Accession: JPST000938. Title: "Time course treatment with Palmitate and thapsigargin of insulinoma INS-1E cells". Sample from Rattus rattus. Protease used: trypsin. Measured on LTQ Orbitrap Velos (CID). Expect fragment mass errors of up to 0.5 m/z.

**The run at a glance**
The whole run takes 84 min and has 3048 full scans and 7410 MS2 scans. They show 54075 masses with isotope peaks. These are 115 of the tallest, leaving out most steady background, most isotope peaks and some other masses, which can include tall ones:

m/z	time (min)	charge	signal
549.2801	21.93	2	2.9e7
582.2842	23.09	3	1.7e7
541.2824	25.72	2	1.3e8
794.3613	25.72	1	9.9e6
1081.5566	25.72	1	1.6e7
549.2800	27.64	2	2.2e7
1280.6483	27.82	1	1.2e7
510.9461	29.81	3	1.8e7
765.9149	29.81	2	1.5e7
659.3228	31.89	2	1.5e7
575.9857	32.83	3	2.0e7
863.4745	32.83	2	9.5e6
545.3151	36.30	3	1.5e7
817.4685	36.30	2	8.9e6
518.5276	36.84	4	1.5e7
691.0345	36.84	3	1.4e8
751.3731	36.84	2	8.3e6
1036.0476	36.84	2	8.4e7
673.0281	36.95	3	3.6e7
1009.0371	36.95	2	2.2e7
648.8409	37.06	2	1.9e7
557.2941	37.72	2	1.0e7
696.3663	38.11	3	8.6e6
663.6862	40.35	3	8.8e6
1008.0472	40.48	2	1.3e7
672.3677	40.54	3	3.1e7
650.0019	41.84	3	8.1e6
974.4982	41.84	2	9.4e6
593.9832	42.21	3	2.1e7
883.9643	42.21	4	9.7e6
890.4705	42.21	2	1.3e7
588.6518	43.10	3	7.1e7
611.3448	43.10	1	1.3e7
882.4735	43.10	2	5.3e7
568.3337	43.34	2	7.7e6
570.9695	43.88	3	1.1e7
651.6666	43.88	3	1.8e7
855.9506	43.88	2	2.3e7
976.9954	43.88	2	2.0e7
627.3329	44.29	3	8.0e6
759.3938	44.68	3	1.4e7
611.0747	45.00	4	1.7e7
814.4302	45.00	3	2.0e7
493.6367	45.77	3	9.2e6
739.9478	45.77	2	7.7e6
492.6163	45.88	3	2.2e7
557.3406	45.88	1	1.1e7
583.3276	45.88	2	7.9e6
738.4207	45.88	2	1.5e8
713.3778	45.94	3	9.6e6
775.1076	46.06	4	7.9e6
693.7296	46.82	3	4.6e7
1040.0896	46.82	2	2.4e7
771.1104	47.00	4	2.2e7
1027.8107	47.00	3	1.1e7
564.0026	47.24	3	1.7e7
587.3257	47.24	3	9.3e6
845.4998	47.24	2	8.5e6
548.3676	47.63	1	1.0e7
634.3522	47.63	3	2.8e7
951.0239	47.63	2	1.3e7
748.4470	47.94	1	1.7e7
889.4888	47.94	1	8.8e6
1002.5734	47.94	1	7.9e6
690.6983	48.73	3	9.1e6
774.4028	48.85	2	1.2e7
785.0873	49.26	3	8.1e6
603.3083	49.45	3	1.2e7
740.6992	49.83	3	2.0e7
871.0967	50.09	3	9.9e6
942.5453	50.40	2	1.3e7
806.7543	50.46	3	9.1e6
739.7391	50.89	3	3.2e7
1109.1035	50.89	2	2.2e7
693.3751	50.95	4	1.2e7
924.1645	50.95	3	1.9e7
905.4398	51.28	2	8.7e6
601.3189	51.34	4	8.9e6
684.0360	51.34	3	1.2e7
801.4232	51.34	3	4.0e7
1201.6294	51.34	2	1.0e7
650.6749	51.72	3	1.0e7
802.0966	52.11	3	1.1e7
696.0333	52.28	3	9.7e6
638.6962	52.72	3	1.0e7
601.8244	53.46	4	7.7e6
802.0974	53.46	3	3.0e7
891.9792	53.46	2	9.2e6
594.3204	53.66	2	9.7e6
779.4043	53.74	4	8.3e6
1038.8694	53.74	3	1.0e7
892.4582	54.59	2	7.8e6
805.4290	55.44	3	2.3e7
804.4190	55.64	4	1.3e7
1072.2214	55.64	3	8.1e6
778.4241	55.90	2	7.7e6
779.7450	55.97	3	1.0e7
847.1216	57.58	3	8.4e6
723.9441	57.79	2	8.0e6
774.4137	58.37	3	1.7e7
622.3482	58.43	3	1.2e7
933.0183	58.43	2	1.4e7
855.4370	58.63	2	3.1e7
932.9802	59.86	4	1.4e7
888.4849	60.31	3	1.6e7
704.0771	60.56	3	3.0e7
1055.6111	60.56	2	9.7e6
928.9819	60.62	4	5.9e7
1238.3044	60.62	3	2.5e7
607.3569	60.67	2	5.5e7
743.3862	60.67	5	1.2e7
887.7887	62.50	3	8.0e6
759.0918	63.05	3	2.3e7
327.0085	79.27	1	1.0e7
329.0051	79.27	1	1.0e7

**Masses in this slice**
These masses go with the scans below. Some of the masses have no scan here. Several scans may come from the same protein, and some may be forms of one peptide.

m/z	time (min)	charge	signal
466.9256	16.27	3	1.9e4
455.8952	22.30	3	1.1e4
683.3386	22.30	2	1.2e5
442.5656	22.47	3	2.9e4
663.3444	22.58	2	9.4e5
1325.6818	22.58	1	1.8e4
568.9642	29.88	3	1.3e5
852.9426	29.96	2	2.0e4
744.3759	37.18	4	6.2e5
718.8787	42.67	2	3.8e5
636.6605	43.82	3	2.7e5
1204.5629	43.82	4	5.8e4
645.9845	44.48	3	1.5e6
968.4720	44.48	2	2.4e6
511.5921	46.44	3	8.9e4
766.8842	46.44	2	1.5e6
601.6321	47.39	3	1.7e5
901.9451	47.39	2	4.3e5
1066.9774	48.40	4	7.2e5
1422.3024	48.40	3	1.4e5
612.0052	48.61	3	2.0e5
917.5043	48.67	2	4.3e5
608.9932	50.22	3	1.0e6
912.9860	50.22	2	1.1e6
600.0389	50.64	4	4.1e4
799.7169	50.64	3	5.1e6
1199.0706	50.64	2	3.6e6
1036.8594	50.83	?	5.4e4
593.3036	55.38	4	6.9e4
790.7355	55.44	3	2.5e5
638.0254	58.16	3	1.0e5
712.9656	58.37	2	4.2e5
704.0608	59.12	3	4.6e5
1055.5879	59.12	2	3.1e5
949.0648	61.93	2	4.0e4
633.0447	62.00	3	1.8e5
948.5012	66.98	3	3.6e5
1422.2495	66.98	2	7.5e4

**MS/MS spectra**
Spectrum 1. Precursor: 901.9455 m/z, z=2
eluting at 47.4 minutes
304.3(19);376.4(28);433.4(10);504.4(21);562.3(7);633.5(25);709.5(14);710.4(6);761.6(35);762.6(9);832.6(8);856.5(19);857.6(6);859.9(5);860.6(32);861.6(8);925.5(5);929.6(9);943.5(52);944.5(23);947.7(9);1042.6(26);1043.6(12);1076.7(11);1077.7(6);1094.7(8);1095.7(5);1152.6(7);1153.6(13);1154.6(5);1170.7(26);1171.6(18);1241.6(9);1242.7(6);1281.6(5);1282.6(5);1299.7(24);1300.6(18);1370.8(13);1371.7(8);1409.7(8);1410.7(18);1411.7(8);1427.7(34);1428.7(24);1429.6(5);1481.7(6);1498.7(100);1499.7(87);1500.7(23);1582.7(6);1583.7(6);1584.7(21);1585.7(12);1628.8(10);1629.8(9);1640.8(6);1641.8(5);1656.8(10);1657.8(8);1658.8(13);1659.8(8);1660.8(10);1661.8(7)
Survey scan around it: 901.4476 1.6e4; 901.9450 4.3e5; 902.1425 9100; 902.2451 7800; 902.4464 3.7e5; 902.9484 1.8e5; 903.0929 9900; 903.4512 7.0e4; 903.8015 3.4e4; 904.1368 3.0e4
Proposed peptide: [iTRAQ8plex]-AQEQVSFFEEER
Chance of being right: 99%
Protein: Citron rho-interacting kinase (Cit, E9PSL7, Rattus norvegicus)
Peak identities: 304.3 is y(2); 376.4 is b(1); 433.4 is y(3); 504.4 is b(2); 562.3 is y(4); 633.5 is b(3); 709.5 is y(5); 710.4 is y(5) iso1; 761.6 is b(4); 762.6 is b(4) iso1; 832.6 is a(5); 856.5 is y(6); 857.6 is y(6) iso1; 860.6 is b(5); 861.6 is b(5) iso1; 925.5 is y(7)-H2O; 929.6 is b(6)-H2O; 943.5 is y(7); 944.5 is y(7) iso1; 947.7 is b(6); 1042.6 is y(8); 1043.6 is y(8) iso1; 1076.7 is b(7)-H2O; 1094.7 is b(7); 1095.7 is b(7) iso1; 1152.6 is y(9)-H2O; 1153.6 is y(9)-NH3; 1154.6 is y(9)-NH3 iso1; 1170.7 is y(9); 1171.6 is y(9) iso1; 1241.6 is b(8); 1242.7 is b(8) iso1; 1281.6 is y(10)-H2O; 1282.6 is y(10)-NH3; 1299.7 is y(10); 1300.6 is y(10) iso1; 1370.8 is b(9); 1371.7 is b(9) iso1; 1409.7 is y(11)-H2O; 1410.7 is y(11)-NH3; 1411.7 is y(11)-NH3 iso1; 1427.7 is y(11); 1428.7 is y(11) iso1; 1481.7 is b(10)-H2O; 1628.8 is b(11); 1629.8 is b(11) iso1

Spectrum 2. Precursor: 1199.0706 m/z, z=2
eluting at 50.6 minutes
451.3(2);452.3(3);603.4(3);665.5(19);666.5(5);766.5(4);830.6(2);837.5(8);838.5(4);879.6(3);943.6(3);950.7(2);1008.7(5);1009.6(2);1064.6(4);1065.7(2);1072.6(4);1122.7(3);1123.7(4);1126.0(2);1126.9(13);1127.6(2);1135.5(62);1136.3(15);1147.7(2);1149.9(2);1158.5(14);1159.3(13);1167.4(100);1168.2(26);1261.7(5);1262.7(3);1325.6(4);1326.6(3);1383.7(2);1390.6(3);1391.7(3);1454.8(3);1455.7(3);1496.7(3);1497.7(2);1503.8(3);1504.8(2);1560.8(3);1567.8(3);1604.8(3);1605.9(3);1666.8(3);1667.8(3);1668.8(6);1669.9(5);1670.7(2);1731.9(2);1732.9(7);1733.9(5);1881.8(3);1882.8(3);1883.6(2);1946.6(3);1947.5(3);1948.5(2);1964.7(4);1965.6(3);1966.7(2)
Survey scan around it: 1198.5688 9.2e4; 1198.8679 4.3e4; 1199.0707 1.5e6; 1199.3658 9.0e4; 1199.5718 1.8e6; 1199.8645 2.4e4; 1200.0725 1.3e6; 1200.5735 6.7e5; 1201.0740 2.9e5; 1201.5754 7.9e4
Proposed peptide: [iTRAQ8plex]-M[Oxidation]SQYLENM[Oxidation]NIGDTIEFR
Chance of being right: 99%
Protein: NADH-cytochrome b5 reductase 3 (Cyb5r3, P20070, Rattus norvegicus)
Peak identities: 451.3 is y(3); 452.3 is b(1); 665.5 is y(5); 666.5 is y(5) iso1; 830.6 is b(4); 837.5 is y(7); 838.5 is y(7) iso1; 943.6 is b(5); 950.7 is y(8); 1064.6 is y(9); 1065.7 is y(9) iso1; 1072.6 is b(6); 1325.6 is y(11); 1326.6 is y(11) iso1; 1454.8 is y(12); 1455.7 is y(12) iso1; 1560.8 is b(10); 1567.8 is y(13); 1732.9 is b(12); 1733.9 is b(12) iso1

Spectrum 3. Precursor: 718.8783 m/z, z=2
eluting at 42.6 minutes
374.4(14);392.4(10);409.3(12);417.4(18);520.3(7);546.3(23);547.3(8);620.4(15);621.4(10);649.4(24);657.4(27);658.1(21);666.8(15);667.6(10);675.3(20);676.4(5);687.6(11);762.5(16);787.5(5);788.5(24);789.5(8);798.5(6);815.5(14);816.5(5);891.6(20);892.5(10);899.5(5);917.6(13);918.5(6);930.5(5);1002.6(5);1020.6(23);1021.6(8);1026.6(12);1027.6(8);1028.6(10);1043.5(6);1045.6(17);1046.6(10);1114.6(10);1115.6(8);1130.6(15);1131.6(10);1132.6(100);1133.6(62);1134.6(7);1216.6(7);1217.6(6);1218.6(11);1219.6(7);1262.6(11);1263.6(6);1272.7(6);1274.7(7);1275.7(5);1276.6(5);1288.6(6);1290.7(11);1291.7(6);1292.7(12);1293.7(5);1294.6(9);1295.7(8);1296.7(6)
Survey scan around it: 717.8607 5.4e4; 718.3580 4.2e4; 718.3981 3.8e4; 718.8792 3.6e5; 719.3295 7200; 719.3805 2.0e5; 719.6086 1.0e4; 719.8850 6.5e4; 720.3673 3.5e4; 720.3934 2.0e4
Proposed peptide: [iTRAQ8plex]-SQEIEELER
Chance of being right: 99%
Protein: Cap binding complex dependent translation initiation factor (Ctif, D3ZD47, Rattus norvegicus)
Peak identities: 392.4 is b(1); 417.4 is y(3); 520.3 is b(2); 546.3 is y(4); 547.3 is y(4) iso1; 649.4 is b(3); 657.4 is y(5)-H2O; 675.3 is y(5); 676.4 is y(5) iso1; 762.5 is b(4); 788.5 is y(6); 789.5 is y(6) iso1; 891.6 is b(5); 892.5 is b(5) iso1; 899.5 is y(7)-H2O; 917.6 is y(7); 918.5 is y(7) iso1; 1002.6 is b(6)-H2O; 1020.6 is b(6); 1021.6 is b(6) iso1; 1028.6 is y(8)-NH3; 1045.6 is y(8); 1046.6 is y(8) iso1; 1262.6 is b(8); 1263.6 is b(8) iso1

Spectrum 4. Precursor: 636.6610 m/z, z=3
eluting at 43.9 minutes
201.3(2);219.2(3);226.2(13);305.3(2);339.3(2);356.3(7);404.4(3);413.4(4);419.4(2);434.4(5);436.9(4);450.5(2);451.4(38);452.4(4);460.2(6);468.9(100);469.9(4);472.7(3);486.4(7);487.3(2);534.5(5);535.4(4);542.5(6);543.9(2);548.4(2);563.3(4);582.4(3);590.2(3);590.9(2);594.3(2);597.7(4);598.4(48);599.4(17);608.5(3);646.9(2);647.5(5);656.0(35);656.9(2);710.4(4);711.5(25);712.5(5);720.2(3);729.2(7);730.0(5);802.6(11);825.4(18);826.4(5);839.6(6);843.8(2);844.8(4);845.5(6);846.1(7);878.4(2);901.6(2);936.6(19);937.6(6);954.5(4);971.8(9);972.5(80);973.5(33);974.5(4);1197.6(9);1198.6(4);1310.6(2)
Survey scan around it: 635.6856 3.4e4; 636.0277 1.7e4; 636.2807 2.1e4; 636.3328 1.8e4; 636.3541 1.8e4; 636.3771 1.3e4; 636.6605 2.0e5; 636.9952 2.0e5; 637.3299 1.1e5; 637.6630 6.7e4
Proposed peptide: [iTRAQ8plex]-EEM[Oxidation]DFPQLM[Oxidation]K[iTRAQ8plex]
Chance of being right: 99%
Protein: Eukaryotic translation initiation factor 3 subunit D (Eif3d, Q6AYK8, Rattus norvegicus)
Peak identities: 226.2 is y(1)++; 451.4 is y(1); 452.4 is y(1) iso1; 468.9 is y(5)++; 542.5 is y(6)++; 563.3 is b(2); 598.4 is y(2); 646.9 is b(8)-H2O++; 656.0 is b(8)++; 710.4 is b(3); 711.5 is y(3); 712.5 is y(3) iso1; 825.4 is b(4); 826.4 is b(4) iso1; 839.6 is y(4); 936.6 is y(5); 937.6 is y(5) iso1; 954.5 is b(5)-H2O; 972.5 is b(5); 973.5 is b(5) iso1; 1197.6 is b(7); 1310.6 is b(8)

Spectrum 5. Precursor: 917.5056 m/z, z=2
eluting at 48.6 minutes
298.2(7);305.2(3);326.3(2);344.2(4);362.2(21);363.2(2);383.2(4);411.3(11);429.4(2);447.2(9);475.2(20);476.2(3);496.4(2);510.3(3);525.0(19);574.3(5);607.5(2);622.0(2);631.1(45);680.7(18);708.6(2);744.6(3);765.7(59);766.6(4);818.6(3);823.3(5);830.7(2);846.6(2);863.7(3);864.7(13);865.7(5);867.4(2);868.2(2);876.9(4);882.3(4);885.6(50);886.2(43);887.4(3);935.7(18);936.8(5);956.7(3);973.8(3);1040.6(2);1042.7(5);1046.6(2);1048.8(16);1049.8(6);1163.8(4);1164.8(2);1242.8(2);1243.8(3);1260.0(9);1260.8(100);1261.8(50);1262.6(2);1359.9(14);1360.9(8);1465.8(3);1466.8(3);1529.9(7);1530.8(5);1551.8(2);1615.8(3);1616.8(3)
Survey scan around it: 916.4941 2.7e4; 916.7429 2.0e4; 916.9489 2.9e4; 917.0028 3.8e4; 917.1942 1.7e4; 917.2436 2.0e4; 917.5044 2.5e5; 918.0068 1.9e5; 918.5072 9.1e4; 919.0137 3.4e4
Proposed peptide: [Acetyl]-M[Oxidation]DGIVPDIAVGTK[iTRAQ8plex]R
Chance of being right: 99%
Protein: Polypyrimidine tract-binding protein 1 (Ptbp1, Q00438, Rattus norvegicus)
Peak identities: 305.2 is b(2); 344.2 is b(3)-H2O; 362.2 is b(3); 363.2 is b(3) iso1; 447.2 is a(4); 475.2 is b(4); 476.2 is b(4) iso1; 525.0 is y(7)++; 574.3 is b(5); 607.5 is y(2); 622.0 is y(9)-H2O++; 631.1 is y(9)++; 680.7 is y(10)++; 708.6 is y(3); 765.7 is y(4) or y(12)++; 823.3 is y(13)++; 846.6 is y(5)-H2O; 864.7 is y(5); 865.7 is y(5) iso1; 935.7 is y(6); 936.8 is y(6) iso1; 1048.8 is y(7); 1049.8 is y(7) iso1; 1163.8 is y(8); 1164.8 is y(8) iso1; 1242.8 is y(9)-H2O; 1243.8 is y(9)-NH3; 1260.8 is y(9); 1261.8 is y(9) iso1; 1359.9 is y(10); 1360.9 is y(10) iso1; 1529.9 is y(12); 1530.8 is y(12) iso1

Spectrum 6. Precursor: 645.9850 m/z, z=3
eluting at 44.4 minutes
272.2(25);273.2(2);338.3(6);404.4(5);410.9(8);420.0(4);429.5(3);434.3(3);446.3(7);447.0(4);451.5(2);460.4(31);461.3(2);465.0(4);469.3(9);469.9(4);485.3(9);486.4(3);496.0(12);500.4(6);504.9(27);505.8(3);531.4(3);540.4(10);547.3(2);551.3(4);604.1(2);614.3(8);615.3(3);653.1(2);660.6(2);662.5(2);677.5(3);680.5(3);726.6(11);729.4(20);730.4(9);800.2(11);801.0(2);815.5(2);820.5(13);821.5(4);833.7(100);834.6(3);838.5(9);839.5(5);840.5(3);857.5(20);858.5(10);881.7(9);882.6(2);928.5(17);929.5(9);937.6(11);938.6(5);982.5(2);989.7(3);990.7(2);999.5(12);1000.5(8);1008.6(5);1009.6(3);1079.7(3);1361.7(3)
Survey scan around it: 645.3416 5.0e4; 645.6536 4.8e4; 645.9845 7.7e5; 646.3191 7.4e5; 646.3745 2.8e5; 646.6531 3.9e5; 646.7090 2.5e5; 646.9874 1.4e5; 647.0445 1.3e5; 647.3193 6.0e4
Proposed peptide: [iTRAQ8plex]-VM[Oxidation]EGTVAAQDEFYR
Chance of being right: 99%
Protein: Tyrosine-protein kinase CSK (Csk, P32577, Rattus norvegicus)
Peak identities: 338.3 is y(2); 404.4 is b(1); 460.4 is b(6)-H2O++; 465.0 is y(7)++; 469.3 is b(6)++; 485.3 is y(3); 486.4 is y(3) iso1; 496.0 is b(7)-H2O++; 500.4 is y(8)++; 504.9 is b(7)++; 531.4 is b(8)-H2O++; 540.4 is b(8)++; 551.3 is b(2); 614.3 is y(4); 615.3 is y(4) iso1; 680.5 is b(3); 726.6 is b(11)++; 729.4 is y(5); 730.4 is y(5) iso1; 800.2 is b(12)++; 820.5 is b(5)-H2O; 821.5 is b(5)-H2O iso1; 838.5 is b(5); 857.5 is y(6); 858.5 is y(6) iso1; 881.7 is b(13)++; 928.5 is y(7); 929.5 is y(7) iso1; 937.6 is b(6); 938.6 is b(6) iso1; 982.5 is y(8)-NH3; 999.5 is y(8); 1000.5 is y(8) iso1; 1008.6 is b(7); 1009.6 is b(7) iso1; 1079.7 is b(8)

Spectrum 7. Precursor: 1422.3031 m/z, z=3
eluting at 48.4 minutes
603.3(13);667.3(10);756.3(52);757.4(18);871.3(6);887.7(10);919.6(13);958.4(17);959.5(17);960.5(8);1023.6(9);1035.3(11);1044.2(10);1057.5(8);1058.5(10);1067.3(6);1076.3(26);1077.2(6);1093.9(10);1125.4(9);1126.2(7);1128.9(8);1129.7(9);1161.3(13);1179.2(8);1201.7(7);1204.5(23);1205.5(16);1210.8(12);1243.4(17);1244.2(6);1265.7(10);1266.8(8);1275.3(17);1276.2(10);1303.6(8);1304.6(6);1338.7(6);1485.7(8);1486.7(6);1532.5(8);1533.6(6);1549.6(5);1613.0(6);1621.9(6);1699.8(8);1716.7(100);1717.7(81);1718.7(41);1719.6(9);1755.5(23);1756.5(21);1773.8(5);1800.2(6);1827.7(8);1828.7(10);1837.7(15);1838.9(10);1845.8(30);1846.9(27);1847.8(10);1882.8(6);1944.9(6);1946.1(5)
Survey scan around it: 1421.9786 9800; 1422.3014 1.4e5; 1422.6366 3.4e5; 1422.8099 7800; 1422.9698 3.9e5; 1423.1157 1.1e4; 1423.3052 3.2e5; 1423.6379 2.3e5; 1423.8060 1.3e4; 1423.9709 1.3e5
Proposed peptide: [iTRAQ8plex]-SM[Oxidation]QPGSDQNHFC[Carbamidomethyl]QPTDVAVEPSTGAVFVSDGYC[Carbamidomethyl]NSR
Chance of being right: 90%
Protein: Peptidylglycine alpha-amidating monooxygenase (Pam, P14925, Rattus norvegicus)
Peak identities: 667.3 is b(3); 756.3 is y(6); 757.4 is y(6) iso1; 871.3 is y(7); 919.6 is b(13)++; 958.4 is y(8); 1023.6 is b(7); 1057.5 is y(9); 1076.3 is b(16)++; 1125.4 is b(17)++; 1161.3 is b(18)++; 1201.7 is b(19)-H2O++; 1204.5 is y(10); 1205.5 is y(10) iso1; 1210.8 is b(19)++; 1275.3 is b(20)++; 1303.6 is y(11); 1304.6 is y(11) iso1; 1549.6 is b(11); 1621.9 is y(29)++; 1699.8 is y(16)-NH3; 1716.7 is y(16); 1717.7 is y(16) iso1; 1755.5 is b(30)++; 1800.2 is y(33)++; 1827.7 is y(17)-H2O; 1828.7 is y(17)-NH3; 1837.7 is b(13); 1845.8 is y(17); 1846.9 is y(17) iso1; 1944.9 is y(18); 1946.1 is y(18) iso1

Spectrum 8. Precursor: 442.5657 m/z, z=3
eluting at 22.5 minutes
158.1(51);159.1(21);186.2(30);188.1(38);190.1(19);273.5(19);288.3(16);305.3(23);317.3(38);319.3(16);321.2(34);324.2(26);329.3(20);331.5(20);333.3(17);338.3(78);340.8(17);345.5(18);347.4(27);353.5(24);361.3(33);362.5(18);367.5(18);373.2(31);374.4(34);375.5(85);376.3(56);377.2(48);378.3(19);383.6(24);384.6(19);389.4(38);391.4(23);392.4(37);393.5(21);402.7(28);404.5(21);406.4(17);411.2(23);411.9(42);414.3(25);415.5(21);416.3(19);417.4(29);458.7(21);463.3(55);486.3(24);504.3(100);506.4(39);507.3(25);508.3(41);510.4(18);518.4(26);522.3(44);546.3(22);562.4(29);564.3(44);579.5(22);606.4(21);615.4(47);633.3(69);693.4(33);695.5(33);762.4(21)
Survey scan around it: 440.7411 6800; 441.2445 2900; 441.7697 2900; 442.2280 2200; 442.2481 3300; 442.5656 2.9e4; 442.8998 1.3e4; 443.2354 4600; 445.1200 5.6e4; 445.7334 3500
Proposed peptide: [iTRAQ8plex]-SATEEDTIR
Chance of being right: 99%
Protein: LYR motif-containing protein 2 (Lyrm2, B2GV91, Rattus norvegicus)
Peak identities: 288.3 is y(2); 317.3 is y(5)++; 338.3 is b(4)-H2O++; 347.4 is b(4)++; 389.4 is y(3); 392.4 is b(1); 411.9 is b(5)++; 463.3 is b(2); 504.3 is y(4); 546.3 is b(3)-H2O; 564.3 is b(3); 633.3 is y(5); 693.4 is b(4); 762.4 is y(6)

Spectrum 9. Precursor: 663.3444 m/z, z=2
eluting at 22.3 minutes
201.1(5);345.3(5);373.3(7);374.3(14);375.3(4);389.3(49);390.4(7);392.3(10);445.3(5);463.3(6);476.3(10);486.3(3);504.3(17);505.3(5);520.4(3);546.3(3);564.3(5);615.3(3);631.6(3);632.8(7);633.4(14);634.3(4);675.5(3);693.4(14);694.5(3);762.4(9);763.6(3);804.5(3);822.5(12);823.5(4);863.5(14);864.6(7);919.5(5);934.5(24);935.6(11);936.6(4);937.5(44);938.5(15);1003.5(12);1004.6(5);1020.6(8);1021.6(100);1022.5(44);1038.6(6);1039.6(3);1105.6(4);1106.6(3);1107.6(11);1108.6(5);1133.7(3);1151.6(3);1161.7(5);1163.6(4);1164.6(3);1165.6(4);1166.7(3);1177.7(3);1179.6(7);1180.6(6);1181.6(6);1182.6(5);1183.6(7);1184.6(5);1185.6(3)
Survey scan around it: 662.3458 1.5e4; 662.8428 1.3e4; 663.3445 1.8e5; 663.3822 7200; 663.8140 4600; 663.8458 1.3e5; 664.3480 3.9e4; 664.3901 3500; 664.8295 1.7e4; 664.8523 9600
The same neutral mass as scan 8, at another charge and at about the same time. Recurring here: scan 8's b(1), b(2), b(3), b(4), y(3), y(4), y(5) and y(6).
Proposed peptide: [iTRAQ8plex]-SATEEDTIR
Chance of being right: 99%
Protein: LYR motif-containing protein 2 (Lyrm2, B2GV91, Rattus norvegicus)
Peak identities: 389.3 is y(3); 390.4 is y(3) iso1; 392.3 is b(1); 445.3 is b(2)-H2O; 463.3 is b(2); 486.3 is y(4)-H2O; 504.3 is y(4); 505.3 is y(4) iso1; 546.3 is b(3)-H2O; 564.3 is b(3); 615.3 is y(5)-H2O; 633.4 is y(5); 634.3 is y(5) iso1; 675.5 is b(4)-H2O; 693.4 is b(4); 694.5 is b(4) iso1; 762.4 is y(6); 763.6 is y(6) iso1; 804.5 is b(5)-H2O; 822.5 is b(5); 823.5 is b(5) iso1; 863.5 is y(7); 864.6 is y(7) iso1; 919.5 is b(6)-H2O; 934.5 is y(8); 935.6 is y(8) iso1; 937.5 is b(6); 938.5 is b(6) iso1; 1020.6 is b(7)-H2O; 1038.6 is b(7); 1039.6 is b(7) iso1; 1133.7 is b(8)-H2O; 1151.6 is b(8)

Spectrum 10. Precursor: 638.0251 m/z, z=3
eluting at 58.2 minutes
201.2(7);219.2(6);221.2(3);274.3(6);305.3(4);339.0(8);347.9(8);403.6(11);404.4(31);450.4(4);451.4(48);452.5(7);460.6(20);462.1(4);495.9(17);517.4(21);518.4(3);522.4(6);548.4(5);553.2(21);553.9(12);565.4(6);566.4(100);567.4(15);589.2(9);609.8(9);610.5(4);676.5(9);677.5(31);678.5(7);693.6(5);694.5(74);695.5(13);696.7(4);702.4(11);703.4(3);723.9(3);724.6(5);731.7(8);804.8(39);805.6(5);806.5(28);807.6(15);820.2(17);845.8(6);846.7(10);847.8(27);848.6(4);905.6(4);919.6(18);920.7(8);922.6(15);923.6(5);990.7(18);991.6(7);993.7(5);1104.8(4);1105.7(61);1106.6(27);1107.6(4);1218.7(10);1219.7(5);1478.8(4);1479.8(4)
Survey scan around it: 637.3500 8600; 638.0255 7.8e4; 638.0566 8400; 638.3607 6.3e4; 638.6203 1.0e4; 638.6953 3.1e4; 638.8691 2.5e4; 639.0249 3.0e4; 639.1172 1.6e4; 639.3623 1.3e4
Proposed peptide: [iTRAQ8plex]-VLC[Carbamidomethyl]ELADLQDK[iTRAQ8plex]
Chance of being right: 99%
Protein: T-complex protein 1 subunit alpha (Tcp1, P28480, Rattus norvegicus)
Peak identities: 347.9 is y(3)++; 404.4 is b(1) or y(4)++; 451.4 is y(1); 452.5 is y(1) iso1; 460.6 is b(5)++; 462.1 is y(5)++; 495.9 is b(6)++; 517.4 is b(2); 518.4 is b(2) iso1; 548.4 is y(2)-H2O; 566.4 is y(2); 567.4 is y(2) iso1; 676.5 is y(3)-H2O; 677.5 is b(3); 678.5 is b(3) iso1; 694.5 is y(3); 695.5 is y(3) iso1; 731.7 is b(10)++; 806.5 is b(4); 807.6 is y(4); 905.6 is y(5)-NH3; 919.6 is b(5); 920.7 is b(5) iso1; 922.6 is y(5); 923.6 is y(5) iso1; 990.7 is b(6); 991.6 is b(6) iso1; 993.7 is y(6); 1105.7 is b(7); 1218.7 is b(8) or y(8)-NH3

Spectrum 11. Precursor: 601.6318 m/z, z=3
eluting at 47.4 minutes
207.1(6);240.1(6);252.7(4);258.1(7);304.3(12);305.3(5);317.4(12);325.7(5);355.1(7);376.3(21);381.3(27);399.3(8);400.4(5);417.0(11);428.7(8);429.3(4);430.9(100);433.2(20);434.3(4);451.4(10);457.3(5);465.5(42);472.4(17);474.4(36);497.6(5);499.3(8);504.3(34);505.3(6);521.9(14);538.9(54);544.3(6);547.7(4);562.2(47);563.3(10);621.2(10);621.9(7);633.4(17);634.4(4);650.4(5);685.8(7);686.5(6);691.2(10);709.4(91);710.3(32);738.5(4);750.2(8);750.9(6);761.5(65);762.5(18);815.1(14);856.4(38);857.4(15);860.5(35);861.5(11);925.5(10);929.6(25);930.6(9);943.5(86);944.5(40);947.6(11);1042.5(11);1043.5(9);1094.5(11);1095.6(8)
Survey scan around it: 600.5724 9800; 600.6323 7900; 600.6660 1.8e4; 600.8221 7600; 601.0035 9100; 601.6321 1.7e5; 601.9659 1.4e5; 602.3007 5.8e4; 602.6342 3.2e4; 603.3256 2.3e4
The same neutral mass as scan 1, at another charge and at about the same time. The peaks in common include scan 1's b(7), y(2), y(3), y(4), y(5), y(6), y(7) and y(8).
Proposed peptide: [iTRAQ8plex]-AQEQVSFFEEER
Chance of being right: 99%
Protein: Citron rho-interacting kinase (Cit, E9PSL7, Rattus norvegicus)
Peak identities: 304.3 is y(2); 317.4 is b(3)++; 355.1 is y(5)++; 376.3 is b(1); 381.3 is b(4)++; 428.7 is y(6)++; 430.9 is b(5)++; 433.2 is y(3); 434.3 is y(3) iso1; 465.5 is b(6)-H2O++; 472.4 is y(7)++; 474.4 is b(6)++; 504.3 is b(2); 505.3 is b(2) iso1; 521.9 is y(8)++; 538.9 is b(7)-H2O++; 544.3 is y(4)-H2O; 562.2 is y(4); 563.3 is y(4) iso1; 621.2 is b(8)++; 633.4 is b(3); 634.4 is b(3) iso1; 650.4 is y(10)++; 685.8 is b(9)++; 709.4 is y(5); 710.3 is y(5) iso1; 761.5 is b(4); 762.5 is b(4) iso1; 815.1 is b(11)++; 856.4 is y(6); 857.4 is y(6) iso1; 860.5 is b(5); 861.5 is b(5) iso1; 925.5 is y(7)-H2O; 929.6 is b(6)-H2O; 930.6 is b(6)-H2O iso1; 943.5 is y(7); 944.5 is y(7) iso1; 947.6 is b(6); 1042.5 is y(8); 1043.5 is y(8) iso1; 1094.5 is b(7); 1095.6 is b(7) iso1

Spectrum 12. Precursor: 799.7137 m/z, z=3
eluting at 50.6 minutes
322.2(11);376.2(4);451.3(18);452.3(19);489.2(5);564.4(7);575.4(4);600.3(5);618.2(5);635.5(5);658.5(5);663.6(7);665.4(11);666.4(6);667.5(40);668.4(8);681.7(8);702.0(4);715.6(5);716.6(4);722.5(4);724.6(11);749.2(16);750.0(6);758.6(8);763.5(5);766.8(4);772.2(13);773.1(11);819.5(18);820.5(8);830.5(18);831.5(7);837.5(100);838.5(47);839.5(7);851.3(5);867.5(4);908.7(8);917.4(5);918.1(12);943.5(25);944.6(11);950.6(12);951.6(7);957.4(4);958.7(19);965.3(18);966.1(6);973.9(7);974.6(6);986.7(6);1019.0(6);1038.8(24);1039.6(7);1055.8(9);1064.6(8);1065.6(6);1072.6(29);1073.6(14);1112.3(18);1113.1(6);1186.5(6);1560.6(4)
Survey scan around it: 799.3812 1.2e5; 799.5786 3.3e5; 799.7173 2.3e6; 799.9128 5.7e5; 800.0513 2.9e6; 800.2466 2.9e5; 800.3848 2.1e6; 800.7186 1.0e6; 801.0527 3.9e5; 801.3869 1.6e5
Same neutral mass as scan 2, in a different charge state and at about the same time. Shared peaks include scan 2's b(4), b(5), b(6), y(3), y(5), y(7), y(8) and y(9).
Proposed peptide: [iTRAQ8plex]-M[Oxidation]SQYLENM[Oxidation]NIGDTIEFR
Chance of being right: 99%
Protein: NADH-cytochrome b5 reductase 3 (Cyb5r3, P20070, Rattus norvegicus)
Peak identities: 322.2 is y(2); 451.3 is y(3); 452.3 is b(1); 564.4 is y(4); 658.5 is b(8)-H2O++; 663.6 is y(11)++; 665.4 is y(5); 666.4 is y(5) iso1; 667.5 is b(8)++ or b(3); 724.6 is b(9)++; 772.2 is b(10)-H2O++; 819.5 is y(7)-H2O; 830.5 is b(4); 831.5 is b(4) iso1; 837.5 is y(7); 838.5 is y(7) iso1; 943.5 is b(5); 944.6 is b(5) iso1; 950.6 is y(8); 951.6 is y(8) iso1; 1038.8 is b(15)++; 1064.6 is y(9); 1065.6 is y(9) iso1; 1072.6 is b(6); 1073.6 is b(6) iso1; 1112.3 is b(16)++; 1186.5 is b(7)

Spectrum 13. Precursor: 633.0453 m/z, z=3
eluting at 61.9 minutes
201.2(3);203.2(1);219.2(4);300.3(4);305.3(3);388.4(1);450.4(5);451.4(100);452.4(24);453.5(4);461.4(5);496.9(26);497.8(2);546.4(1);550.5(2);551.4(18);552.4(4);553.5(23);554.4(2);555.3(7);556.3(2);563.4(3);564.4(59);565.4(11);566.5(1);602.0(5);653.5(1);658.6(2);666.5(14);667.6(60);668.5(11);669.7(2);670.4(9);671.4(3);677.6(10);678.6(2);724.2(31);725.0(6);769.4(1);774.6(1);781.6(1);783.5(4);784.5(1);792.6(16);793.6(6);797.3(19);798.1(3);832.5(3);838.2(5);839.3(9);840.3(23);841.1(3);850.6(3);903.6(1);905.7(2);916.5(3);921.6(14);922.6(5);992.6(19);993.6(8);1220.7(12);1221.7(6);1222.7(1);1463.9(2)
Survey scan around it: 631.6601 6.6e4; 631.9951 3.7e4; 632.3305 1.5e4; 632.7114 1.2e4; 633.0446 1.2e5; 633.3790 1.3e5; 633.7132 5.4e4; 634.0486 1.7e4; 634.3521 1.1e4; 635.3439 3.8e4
Proposed peptide: [iTRAQ8plex]-FVDPSAALDLLK[iTRAQ8plex]
Chance of being right: 99%
Protein: Ubiquitin carboxyl-terminal hydrolase 28 (Usp28, D3ZJ96, Rattus norvegicus)
Peak identities: 451.4 is y(1); 461.4 is b(6)++; 496.9 is b(7)++; 551.4 is b(2); 552.4 is b(2) iso1; 553.5 is b(8)++; 564.4 is y(2); 565.4 is y(2) iso1; 602.0 is b(9)-H2O++; 666.5 is b(3); 667.6 is b(10)++; 677.6 is y(3); 678.6 is y(3) iso1; 724.2 is b(11)++; 792.6 is y(4); 793.6 is y(4) iso1; 832.5 is b(5)-H2O; 850.6 is b(5); 921.6 is b(6); 922.6 is b(6) iso1; 992.6 is b(7); 993.6 is b(7) iso1; 1220.7 is b(9); 1221.7 is b(9) iso1

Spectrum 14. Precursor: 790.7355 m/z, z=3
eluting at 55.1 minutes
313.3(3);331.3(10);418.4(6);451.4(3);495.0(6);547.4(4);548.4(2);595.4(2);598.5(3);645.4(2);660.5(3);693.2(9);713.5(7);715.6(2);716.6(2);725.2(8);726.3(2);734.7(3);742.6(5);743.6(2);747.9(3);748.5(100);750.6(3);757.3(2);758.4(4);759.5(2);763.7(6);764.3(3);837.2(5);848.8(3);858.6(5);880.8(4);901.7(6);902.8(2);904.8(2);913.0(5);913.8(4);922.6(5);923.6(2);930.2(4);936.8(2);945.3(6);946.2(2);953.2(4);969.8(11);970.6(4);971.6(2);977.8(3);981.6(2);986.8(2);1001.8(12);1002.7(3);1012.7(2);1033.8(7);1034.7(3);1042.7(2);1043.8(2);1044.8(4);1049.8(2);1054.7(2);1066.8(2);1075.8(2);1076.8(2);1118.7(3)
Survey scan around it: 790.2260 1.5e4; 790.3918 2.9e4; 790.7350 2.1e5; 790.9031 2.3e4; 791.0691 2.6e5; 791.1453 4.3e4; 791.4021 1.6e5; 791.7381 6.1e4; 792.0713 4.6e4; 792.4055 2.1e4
Proposed peptide: [iTRAQ8plex]-LELM[Oxidation]DM[Oxidation]IAENVLSEDRR
Chance of being right: 90%
Protein: Vacuolar protein sorting-associated protein 33A (Vps33a, Q63615, Rattus norvegicus)
Peak identities: 313.3 is y(2)-H2O; 331.3 is y(2); 418.4 is b(1); 495.0 is y(8)++; 547.4 is b(2); 660.5 is b(3); 725.2 is y(12)++; 748.5 is b(10)++; 922.6 is b(5); 923.6 is b(5) iso1

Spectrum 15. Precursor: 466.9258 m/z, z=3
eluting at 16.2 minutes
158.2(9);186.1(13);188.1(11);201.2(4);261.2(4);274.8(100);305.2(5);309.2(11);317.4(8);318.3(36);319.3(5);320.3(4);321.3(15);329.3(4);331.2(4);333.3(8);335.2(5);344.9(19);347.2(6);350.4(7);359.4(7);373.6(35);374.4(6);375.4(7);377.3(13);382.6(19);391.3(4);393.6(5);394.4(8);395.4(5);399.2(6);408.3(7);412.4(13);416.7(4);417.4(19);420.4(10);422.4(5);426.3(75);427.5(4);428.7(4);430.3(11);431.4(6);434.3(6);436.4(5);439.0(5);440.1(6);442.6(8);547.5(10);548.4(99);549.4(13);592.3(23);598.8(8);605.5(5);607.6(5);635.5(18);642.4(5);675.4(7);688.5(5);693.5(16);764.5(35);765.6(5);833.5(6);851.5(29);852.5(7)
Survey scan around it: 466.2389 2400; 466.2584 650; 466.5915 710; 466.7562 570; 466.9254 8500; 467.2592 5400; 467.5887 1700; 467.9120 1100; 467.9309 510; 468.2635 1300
Proposed peptide: [iTRAQ8plex]-QDSESPK[iTRAQ8plex]
Chance of being right: 40%
Runners-up: another sequence or form, probability 60%
Protein: Zinc finger protein 800 (Zfp800, A0A0G2JY61, Rattus norvegicus), if the peptide is right
Peak identities: 274.8 is y(2)++ or b(2)++; 318.3 is y(3)++ or b(3)++; 373.6 is b(4)-H2O++ or y(4)-H2O++; 382.6 is b(4)++ or y(4)++; 417.4 is b(5)-H2O++ or y(5)-H2O++; 426.3 is y(5)++ or b(5)++; 548.4 is b(2) or y(2); 635.5 is y(3); 764.5 is y(4); 765.6 is y(4) iso1; 851.5 is y(5) or b(5)

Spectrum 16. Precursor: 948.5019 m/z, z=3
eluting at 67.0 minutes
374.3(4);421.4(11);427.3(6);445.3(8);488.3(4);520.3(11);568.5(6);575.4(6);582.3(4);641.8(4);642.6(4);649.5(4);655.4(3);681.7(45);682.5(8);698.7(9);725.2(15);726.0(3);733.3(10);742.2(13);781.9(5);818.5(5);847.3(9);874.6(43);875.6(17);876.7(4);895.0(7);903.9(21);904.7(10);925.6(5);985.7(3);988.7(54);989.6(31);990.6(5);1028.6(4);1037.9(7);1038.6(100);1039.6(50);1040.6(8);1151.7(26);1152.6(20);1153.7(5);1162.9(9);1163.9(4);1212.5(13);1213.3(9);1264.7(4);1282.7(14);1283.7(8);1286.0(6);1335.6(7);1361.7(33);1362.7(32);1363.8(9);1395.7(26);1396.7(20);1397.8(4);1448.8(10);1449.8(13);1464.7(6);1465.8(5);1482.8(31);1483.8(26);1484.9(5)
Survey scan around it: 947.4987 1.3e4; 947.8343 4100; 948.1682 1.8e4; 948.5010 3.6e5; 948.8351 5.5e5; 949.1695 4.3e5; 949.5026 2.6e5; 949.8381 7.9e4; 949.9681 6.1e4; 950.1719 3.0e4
Proposed peptide: [iTRAQ8plex]-NYVEDIPFLSPIYNPQEVFVR
Chance of being right: 99%
Protein: Lysophosphatidic acid phosphatase type 6 (Acp6, F6Q1U6, Rattus norvegicus)
Peak identities: 421.4 is y(3); 520.3 is y(4); 582.3 is b(2); 649.5 is y(5); 681.7 is y(11)++; 698.7 is b(9)++; 725.2 is y(12)++; 742.2 is b(10)++; 847.3 is b(12)++; 874.6 is y(7); 875.6 is y(7) iso1; 903.9 is y(15)++; 925.6 is b(5); 985.7 is b(14)++; 988.7 is y(8); 989.6 is y(8) iso1; 1038.6 is b(6); 1039.6 is b(6) iso1; 1151.7 is y(9); 1152.6 is y(9) iso1; 1162.9 is b(17)++; 1212.5 is b(18)++; 1282.7 is b(8); 1283.7 is b(8) iso1; 1286.0 is b(19)++; 1335.6 is b(20)++; 1361.7 is y(11); 1362.7 is y(11) iso1; 1395.7 is b(9); 1396.7 is b(9) iso1; 1448.8 is y(12); 1482.8 is b(10); 1483.8 is b(10) iso1

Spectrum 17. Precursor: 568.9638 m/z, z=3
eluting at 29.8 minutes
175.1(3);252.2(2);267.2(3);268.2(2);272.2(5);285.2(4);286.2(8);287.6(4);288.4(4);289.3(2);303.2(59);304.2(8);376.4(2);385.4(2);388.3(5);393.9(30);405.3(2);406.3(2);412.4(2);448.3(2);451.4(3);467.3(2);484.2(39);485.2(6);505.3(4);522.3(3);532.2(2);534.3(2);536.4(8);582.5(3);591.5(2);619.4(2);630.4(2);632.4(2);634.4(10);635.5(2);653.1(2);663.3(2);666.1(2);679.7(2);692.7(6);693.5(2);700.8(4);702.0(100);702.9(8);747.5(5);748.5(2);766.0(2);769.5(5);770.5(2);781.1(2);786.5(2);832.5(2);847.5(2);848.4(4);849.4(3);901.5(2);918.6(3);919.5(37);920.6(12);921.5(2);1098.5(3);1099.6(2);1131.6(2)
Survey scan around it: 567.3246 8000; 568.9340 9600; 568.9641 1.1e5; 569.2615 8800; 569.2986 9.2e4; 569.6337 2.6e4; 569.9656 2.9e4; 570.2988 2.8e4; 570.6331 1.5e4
Proposed peptide: [iTRAQ8plex]-TVELGDPDRDQR
Chance of being right: 99%
Protein: Death domain-containing membrane protein NRADD (Nradd, Q8K5A9, Rattus norvegicus)
Peak identities: 175.1 is y(1); 285.2 is y(2)-H2O; 286.2 is y(2)-NH3; 303.2 is y(2); 393.9 is y(6)++; 406.3 is b(1); 505.3 is b(2); 536.4 is y(9)++; 634.4 is b(3); 702.0 is b(10)++; 747.5 is b(4); 748.5 is b(4) iso1; 766.0 is b(11)++; 919.5 is b(6); 920.6 is b(6) iso1; 1131.6 is b(8)

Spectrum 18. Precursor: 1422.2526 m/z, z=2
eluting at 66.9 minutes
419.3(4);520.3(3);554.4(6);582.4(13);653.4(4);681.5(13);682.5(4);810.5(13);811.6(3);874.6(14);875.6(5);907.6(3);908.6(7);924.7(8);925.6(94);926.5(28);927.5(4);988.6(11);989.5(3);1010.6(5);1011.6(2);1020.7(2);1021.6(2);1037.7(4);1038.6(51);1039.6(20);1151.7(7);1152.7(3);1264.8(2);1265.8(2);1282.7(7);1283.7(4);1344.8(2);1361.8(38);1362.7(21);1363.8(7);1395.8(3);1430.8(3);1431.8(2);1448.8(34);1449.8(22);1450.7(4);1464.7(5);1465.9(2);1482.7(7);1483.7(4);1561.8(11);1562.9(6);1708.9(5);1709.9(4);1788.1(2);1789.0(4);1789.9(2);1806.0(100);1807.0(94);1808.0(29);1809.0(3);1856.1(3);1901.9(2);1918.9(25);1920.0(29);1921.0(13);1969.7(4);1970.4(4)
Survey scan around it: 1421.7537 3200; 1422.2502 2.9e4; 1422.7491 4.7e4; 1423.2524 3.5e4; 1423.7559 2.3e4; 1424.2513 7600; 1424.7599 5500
Same neutral mass as scan 16, at another charge and at about the same time. The peaks in common include that scan's b(9), b(10), y(4), y(7), y(8), y(9), y(11) and y(12).
Proposed peptide: [iTRAQ8plex]-NYVEDIPFLSPIYNPQEVFVR
Chance of being right: 99%
Protein: Lysophosphatidic acid phosphatase type 6 (Acp6, F6Q1U6, Rattus norvegicus)
Peak identities: 419.3 is b(1); 520.3 is y(4); 554.4 is a(2); 582.4 is b(2); 653.4 is a(3); 681.5 is b(3); 682.5 is b(3) iso1; 810.5 is b(4); 811.6 is b(4) iso1; 874.6 is y(7); 875.6 is y(7) iso1; 907.6 is b(5)-H2O; 908.6 is b(5)-NH3; 925.6 is b(5); 926.5 is b(5) iso1; 988.6 is y(8); 989.5 is y(8) iso1; 1010.6 is a(6); 1020.7 is b(6)-H2O; 1038.6 is b(6); 1039.6 is b(6) iso1; 1151.7 is y(9); 1152.7 is y(9) iso1; 1282.7 is b(8); 1283.7 is b(8) iso1; 1344.8 is y(11)-NH3; 1361.8 is y(11); 1362.7 is y(11) iso1; 1395.8 is b(9); 1430.8 is y(12)-H2O; 1448.8 is y(12); 1449.8 is y(12) iso1; 1464.7 is b(10)-H2O; 1482.7 is b(10); 1483.7 is b(10) iso1; 1561.8 is y(13); 1708.9 is y(14); 1709.9 is y(14) iso1; 1788.1 is y(15)-H2O; 1789.0 is y(15)-NH3; 1789.9 is y(15)-NH3 iso1; 1806.0 is y(15); 1807.0 is y(15) iso1; 1856.1 is b(13); 1918.9 is y(16); 1920.0 is y(16) iso1

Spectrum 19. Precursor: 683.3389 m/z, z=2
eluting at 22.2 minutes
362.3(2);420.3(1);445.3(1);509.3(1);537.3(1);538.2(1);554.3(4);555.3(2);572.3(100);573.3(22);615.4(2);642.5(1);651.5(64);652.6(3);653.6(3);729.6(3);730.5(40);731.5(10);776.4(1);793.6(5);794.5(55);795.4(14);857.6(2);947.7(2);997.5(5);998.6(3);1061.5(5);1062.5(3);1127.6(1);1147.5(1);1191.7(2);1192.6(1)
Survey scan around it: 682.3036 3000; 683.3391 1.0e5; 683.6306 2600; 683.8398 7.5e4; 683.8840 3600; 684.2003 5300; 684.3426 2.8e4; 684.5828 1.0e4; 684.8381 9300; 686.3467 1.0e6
Proposed peptide: [iTRAQ8plex]-GM[Oxidation]GLDPQGDR
Chance of being right: 90%
Protein: DENN domain-containing protein 11 (Dennd11, Q0PGW2, Rattus norvegicus)
Peak identities: 362.3 is b(1); 509.3 is b(2); 554.3 is y(5)-H2O; 572.3 is y(5); 573.3 is y(5) iso1; 651.5 is a(4); 794.5 is b(5); 795.4 is b(5) iso1; 1191.7 is b(9); 1192.6 is b(9) iso1

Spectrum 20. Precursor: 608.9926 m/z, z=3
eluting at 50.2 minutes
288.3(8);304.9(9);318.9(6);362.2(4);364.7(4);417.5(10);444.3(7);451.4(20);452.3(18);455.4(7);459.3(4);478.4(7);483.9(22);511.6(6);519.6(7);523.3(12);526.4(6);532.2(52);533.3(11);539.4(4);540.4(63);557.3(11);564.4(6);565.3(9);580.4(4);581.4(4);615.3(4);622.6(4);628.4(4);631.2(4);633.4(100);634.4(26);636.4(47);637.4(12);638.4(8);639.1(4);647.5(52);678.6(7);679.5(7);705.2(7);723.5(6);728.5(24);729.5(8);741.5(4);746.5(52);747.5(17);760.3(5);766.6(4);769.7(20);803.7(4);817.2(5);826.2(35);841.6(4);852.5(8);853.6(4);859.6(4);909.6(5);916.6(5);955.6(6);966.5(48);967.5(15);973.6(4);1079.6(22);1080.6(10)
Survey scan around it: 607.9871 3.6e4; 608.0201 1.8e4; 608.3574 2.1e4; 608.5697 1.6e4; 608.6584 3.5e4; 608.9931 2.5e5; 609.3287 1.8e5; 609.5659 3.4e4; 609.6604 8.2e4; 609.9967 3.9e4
Proposed peptide: [iTRAQ8plex]-M[Oxidation]AISEGGLLTDEIR
Chance of being right: 99%
Protein: TBC1 domain family member 20 (Tbc1d20, F7EVY6, Rattus norvegicus)
Peak identities: 288.3 is y(2); 417.5 is y(3); 483.9 is b(7)++; 523.3 is b(2); 532.2 is y(4); 533.3 is y(4) iso1; 540.4 is b(8)++; 615.3 is y(5)-H2O; 633.4 is y(5); 634.4 is y(5) iso1; 636.4 is b(3); 637.4 is b(3) iso1; 647.5 is b(10)++; 723.5 is b(4); 728.5 is y(6)-H2O; 729.5 is y(6)-H2O iso1; 746.5 is y(6); 747.5 is y(6) iso1; 769.7 is b(12)++; 826.2 is b(13)++; 841.6 is y(7)-H2O; 852.5 is b(5); 853.6 is b(5) iso1; 859.6 is y(7); 909.6 is b(6); 916.6 is y(8); 955.6 is y(9)-H2O; 966.5 is b(7); 967.5 is b(7) iso1; 973.6 is y(9); 1079.6 is b(8); 1080.6 is b(8) iso1

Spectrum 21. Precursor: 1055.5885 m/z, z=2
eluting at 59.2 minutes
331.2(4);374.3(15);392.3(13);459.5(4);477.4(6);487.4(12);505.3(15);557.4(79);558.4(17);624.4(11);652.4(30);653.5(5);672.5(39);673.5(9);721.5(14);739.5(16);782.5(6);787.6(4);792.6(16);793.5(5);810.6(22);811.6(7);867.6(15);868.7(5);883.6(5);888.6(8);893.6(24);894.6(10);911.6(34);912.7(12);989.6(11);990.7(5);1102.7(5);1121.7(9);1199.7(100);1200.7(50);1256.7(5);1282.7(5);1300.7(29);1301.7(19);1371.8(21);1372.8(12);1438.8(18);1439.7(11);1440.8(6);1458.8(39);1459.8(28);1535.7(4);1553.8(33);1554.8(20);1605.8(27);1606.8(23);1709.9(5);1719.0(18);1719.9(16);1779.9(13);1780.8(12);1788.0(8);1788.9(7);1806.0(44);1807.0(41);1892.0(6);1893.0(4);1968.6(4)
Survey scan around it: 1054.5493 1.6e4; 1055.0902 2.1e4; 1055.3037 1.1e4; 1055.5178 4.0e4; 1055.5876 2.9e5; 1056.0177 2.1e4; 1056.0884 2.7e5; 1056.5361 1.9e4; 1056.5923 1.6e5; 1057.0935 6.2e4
Proposed peptide: [iTRAQ8plex]-SLFSATPLTTDDGVLLR
Chance of being right: 99%
Protein: Dual E2 ubiquitin-conjugating enzyme/E3 ubiquitin-protein ligase BIRC6 (Birc6, A0A0G2JZ53, Rattus norvegicus)
Peak identities: 392.3 is b(1); 477.4 is a(2); 487.4 is b(2)-H2O; 505.3 is b(2); 557.4 is y(5); 558.4 is y(5) iso1; 624.4 is a(3); 652.4 is b(3); 653.5 is b(3) iso1; 672.5 is y(6); 673.5 is y(6) iso1; 721.5 is b(4)-H2O; 739.5 is b(4); 782.5 is a(5); 787.6 is y(7); 792.6 is b(5)-H2O; 793.5 is b(5)-H2O iso1; 810.6 is b(5); 811.6 is b(5) iso1; 883.6 is a(6); 888.6 is y(8); 893.6 is b(6)-H2O; 894.6 is b(6)-H2O iso1; 911.6 is b(6); 912.7 is b(6) iso1; 989.6 is y(9); 1102.7 is y(10); 1121.7 is b(8); 1199.7 is y(11); 1200.7 is y(11) iso1; 1282.7 is y(12)-H2O; 1300.7 is y(12); 1301.7 is y(12) iso1; 1371.8 is y(13); 1372.8 is y(13) iso1; 1438.8 is b(11); 1439.7 is b(11) iso1; 1458.8 is y(14); 1459.8 is y(14) iso1; 1535.7 is b(12)-H2O; 1553.8 is b(12); 1554.8 is b(12) iso1; 1605.8 is y(15); 1606.8 is y(15) iso1; 1709.9 is b(14); 1719.0 is y(16); 1719.9 is y(16) iso1

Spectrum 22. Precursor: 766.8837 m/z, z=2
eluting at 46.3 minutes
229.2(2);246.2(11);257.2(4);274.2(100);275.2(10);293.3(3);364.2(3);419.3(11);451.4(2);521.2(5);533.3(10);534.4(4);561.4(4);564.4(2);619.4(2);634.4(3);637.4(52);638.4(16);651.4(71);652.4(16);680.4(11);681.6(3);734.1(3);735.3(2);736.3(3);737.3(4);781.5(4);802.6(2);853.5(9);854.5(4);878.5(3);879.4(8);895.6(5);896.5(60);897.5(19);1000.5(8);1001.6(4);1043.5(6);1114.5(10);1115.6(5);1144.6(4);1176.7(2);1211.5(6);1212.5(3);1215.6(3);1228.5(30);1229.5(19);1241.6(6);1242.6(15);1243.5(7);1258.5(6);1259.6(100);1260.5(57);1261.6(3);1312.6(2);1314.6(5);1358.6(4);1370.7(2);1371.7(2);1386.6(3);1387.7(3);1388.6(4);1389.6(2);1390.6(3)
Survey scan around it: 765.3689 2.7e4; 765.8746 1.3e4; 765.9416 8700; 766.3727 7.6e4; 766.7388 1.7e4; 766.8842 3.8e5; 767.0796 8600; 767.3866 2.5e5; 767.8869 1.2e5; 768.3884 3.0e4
Proposed peptide: [iTRAQ8plex]-NNFTDFTDVR
Chance of being right: 99%
Protein: Adenosine 5'-monophosphoramidase HINT3 (Hint3, Q8K3P7, Rattus norvegicus)
Peak identities: 257.2 is y(2)-NH3; 274.2 is y(2); 419.3 is b(1); 533.3 is b(2); 534.4 is b(2) iso1; 619.4 is y(5)-H2O; 637.4 is y(5); 638.4 is y(5) iso1; 680.4 is b(3); 681.6 is b(3) iso1; 781.5 is b(4); 853.5 is y(7); 854.5 is y(7) iso1; 878.5 is b(5)-H2O; 879.4 is b(5)-NH3; 896.5 is b(5); 897.5 is b(5) iso1; 1000.5 is y(8); 1001.6 is y(8) iso1; 1043.5 is b(6); 1114.5 is y(9); 1115.6 is y(9) iso1; 1144.6 is b(7); 1241.6 is b(8)-H2O; 1242.6 is b(8)-NH3; 1243.5 is b(8)-NH3 iso1; 1259.6 is b(8); 1260.5 is b(8) iso1; 1358.6 is b(9)

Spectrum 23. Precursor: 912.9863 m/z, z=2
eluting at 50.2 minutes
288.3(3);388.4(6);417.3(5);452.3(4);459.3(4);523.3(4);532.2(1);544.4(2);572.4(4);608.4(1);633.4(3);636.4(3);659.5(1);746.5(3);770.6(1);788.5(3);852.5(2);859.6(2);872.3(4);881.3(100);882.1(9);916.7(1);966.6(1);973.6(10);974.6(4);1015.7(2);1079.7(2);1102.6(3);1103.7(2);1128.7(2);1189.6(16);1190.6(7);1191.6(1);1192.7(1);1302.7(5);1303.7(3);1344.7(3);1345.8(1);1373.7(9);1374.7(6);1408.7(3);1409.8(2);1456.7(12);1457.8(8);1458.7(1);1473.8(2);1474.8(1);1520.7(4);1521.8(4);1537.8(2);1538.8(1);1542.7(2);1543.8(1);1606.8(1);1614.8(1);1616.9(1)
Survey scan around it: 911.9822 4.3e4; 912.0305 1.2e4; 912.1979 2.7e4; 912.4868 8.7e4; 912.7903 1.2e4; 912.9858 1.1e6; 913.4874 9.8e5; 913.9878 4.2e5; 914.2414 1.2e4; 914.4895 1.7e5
Same neutral mass as scan 20, at another charge and at about the same time. Shared peaks include scan 20's b(2), b(3), b(5), y(2), y(3), y(5), y(6) and y(9).
Proposed peptide: [iTRAQ8plex]-M[Oxidation]AISEGGLLTDEIR
Chance of being right: 99%
Protein: TBC1 domain family member 20 (Tbc1d20, F7EVY6, Rattus norvegicus)
Peak identities: 288.3 is y(2); 417.3 is y(3); 452.3 is b(1); 523.3 is b(2); 608.4 is a(3); 633.4 is y(5); 636.4 is b(3); 746.5 is y(6); 852.5 is b(5); 973.6 is y(9); 974.6 is y(9) iso1; 1102.6 is y(10); 1103.7 is y(10) iso1; 1189.6 is y(11); 1190.6 is y(11) iso1; 1302.7 is y(12); 1303.7 is y(12) iso1; 1373.7 is y(13); 1374.7 is y(13) iso1; 1408.7 is b(11); 1409.8 is b(11) iso1; 1537.8 is b(12); 1538.8 is b(12) iso1

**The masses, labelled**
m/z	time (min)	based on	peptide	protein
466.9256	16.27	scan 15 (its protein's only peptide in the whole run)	[iTRAQ8plex]-QDSESPK[iTRAQ8plex] (only a guess)	Zfp800, if the peptide is right (rests on one peptide)
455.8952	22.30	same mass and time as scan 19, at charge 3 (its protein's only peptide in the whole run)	[iTRAQ8plex]-GM[Oxidation]GLDPQGDR	Dennd11 (rests on one peptide)
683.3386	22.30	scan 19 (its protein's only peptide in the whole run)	[iTRAQ8plex]-GM[Oxidation]GLDPQGDR	Dennd11 (rests on one peptide)
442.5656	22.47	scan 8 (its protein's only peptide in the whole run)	[iTRAQ8plex]-SATEEDTIR	Lyrm2 (rests on one peptide)
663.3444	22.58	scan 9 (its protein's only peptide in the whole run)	[iTRAQ8plex]-SATEEDTIR	Lyrm2 (rests on one peptide)
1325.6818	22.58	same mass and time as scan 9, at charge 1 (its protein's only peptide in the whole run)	[iTRAQ8plex]-SATEEDTIR	Lyrm2 (rests on one peptide)
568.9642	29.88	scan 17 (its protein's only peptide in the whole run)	[iTRAQ8plex]-TVELGDPDRDQR	Nradd (rests on one peptide)
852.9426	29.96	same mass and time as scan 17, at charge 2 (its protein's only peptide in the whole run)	[iTRAQ8plex]-TVELGDPDRDQR	Nradd (rests on one peptide)
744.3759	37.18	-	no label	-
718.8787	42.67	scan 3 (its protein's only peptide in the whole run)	[iTRAQ8plex]-SQEIEELER	Ctif (rests on one peptide)
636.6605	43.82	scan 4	[iTRAQ8plex]-EEM[Oxidation]DFPQLM[Oxidation]K[iTRAQ8plex]	Eif3d
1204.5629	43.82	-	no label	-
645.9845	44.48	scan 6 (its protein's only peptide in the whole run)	[iTRAQ8plex]-VM[Oxidation]EGTVAAQDEFYR	Csk (rests on one peptide)
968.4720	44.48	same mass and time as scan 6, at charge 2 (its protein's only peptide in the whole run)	[iTRAQ8plex]-VM[Oxidation]EGTVAAQDEFYR	Csk (rests on one peptide)
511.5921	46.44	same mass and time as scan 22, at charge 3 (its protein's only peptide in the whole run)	[iTRAQ8plex]-NNFTDFTDVR	Hint3 (rests on one peptide)
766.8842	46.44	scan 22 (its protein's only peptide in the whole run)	[iTRAQ8plex]-NNFTDFTDVR	Hint3 (rests on one peptide)
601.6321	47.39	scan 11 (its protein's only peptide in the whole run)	[iTRAQ8plex]-AQEQVSFFEEER	Cit (rests on one peptide)
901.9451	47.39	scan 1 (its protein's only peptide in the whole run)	[iTRAQ8plex]-AQEQVSFFEEER	Cit (rests on one peptide)
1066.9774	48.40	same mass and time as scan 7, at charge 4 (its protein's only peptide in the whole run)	[iTRAQ8plex]-SM[Oxidation]QPGSDQNHFC[Carbamidomethyl]QPTDVAVEPSTGAVFVSDGYC[Carbamidomethyl]NSR	Pam (rests on one peptide)
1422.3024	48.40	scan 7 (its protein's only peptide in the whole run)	[iTRAQ8plex]-SM[Oxidation]QPGSDQNHFC[Carbamidomethyl]QPTDVAVEPSTGAVFVSDGYC[Carbamidomethyl]NSR	Pam (rests on one peptide)
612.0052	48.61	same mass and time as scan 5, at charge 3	[Acetyl]-M[Oxidation]DGIVPDIAVGTK[iTRAQ8plex]R	Ptbp1
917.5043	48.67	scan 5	[Acetyl]-M[Oxidation]DGIVPDIAVGTK[iTRAQ8plex]R	Ptbp1
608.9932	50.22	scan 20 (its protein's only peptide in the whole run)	[iTRAQ8plex]-M[Oxidation]AISEGGLLTDEIR	Tbc1d20 (rests on one peptide)
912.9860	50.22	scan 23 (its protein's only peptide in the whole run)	[iTRAQ8plex]-M[Oxidation]AISEGGLLTDEIR	Tbc1d20 (rests on one peptide)
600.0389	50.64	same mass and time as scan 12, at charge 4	[iTRAQ8plex]-M[Oxidation]SQYLENM[Oxidation]NIGDTIEFR	Cyb5r3
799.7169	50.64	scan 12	[iTRAQ8plex]-M[Oxidation]SQYLENM[Oxidation]NIGDTIEFR	Cyb5r3
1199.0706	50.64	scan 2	[iTRAQ8plex]-M[Oxidation]SQYLENM[Oxidation]NIGDTIEFR	Cyb5r3
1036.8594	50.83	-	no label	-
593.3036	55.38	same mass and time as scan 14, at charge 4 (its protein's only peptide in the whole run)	[iTRAQ8plex]-LELM[Oxidation]DM[Oxidation]IAENVLSEDRR	Vps33a (rests on one peptide)
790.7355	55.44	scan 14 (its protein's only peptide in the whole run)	[iTRAQ8plex]-LELM[Oxidation]DM[Oxidation]IAENVLSEDRR	Vps33a (rests on one peptide)
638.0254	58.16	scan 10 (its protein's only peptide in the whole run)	[iTRAQ8plex]-VLC[Carbamidomethyl]ELADLQDK[iTRAQ8plex]	Tcp1 (rests on one peptide)
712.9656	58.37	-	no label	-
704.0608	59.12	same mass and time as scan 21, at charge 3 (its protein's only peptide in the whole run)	[iTRAQ8plex]-SLFSATPLTTDDGVLLR	Birc6 (rests on one peptide)
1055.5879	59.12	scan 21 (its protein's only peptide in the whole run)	[iTRAQ8plex]-SLFSATPLTTDDGVLLR	Birc6 (rests on one peptide)
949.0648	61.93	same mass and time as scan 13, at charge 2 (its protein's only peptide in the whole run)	[iTRAQ8plex]-FVDPSAALDLLK[iTRAQ8plex]	Usp28 (rests on one peptide)
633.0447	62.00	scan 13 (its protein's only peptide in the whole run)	[iTRAQ8plex]-FVDPSAALDLLK[iTRAQ8plex]	Usp28 (rests on one peptide)
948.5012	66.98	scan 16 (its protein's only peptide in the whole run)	[iTRAQ8plex]-NYVEDIPFLSPIYNPQEVFVR	Acp6 (rests on one peptide)
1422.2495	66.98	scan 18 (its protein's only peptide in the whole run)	[iTRAQ8plex]-NYVEDIPFLSPIYNPQEVFVR	Acp6 (rests on one peptide)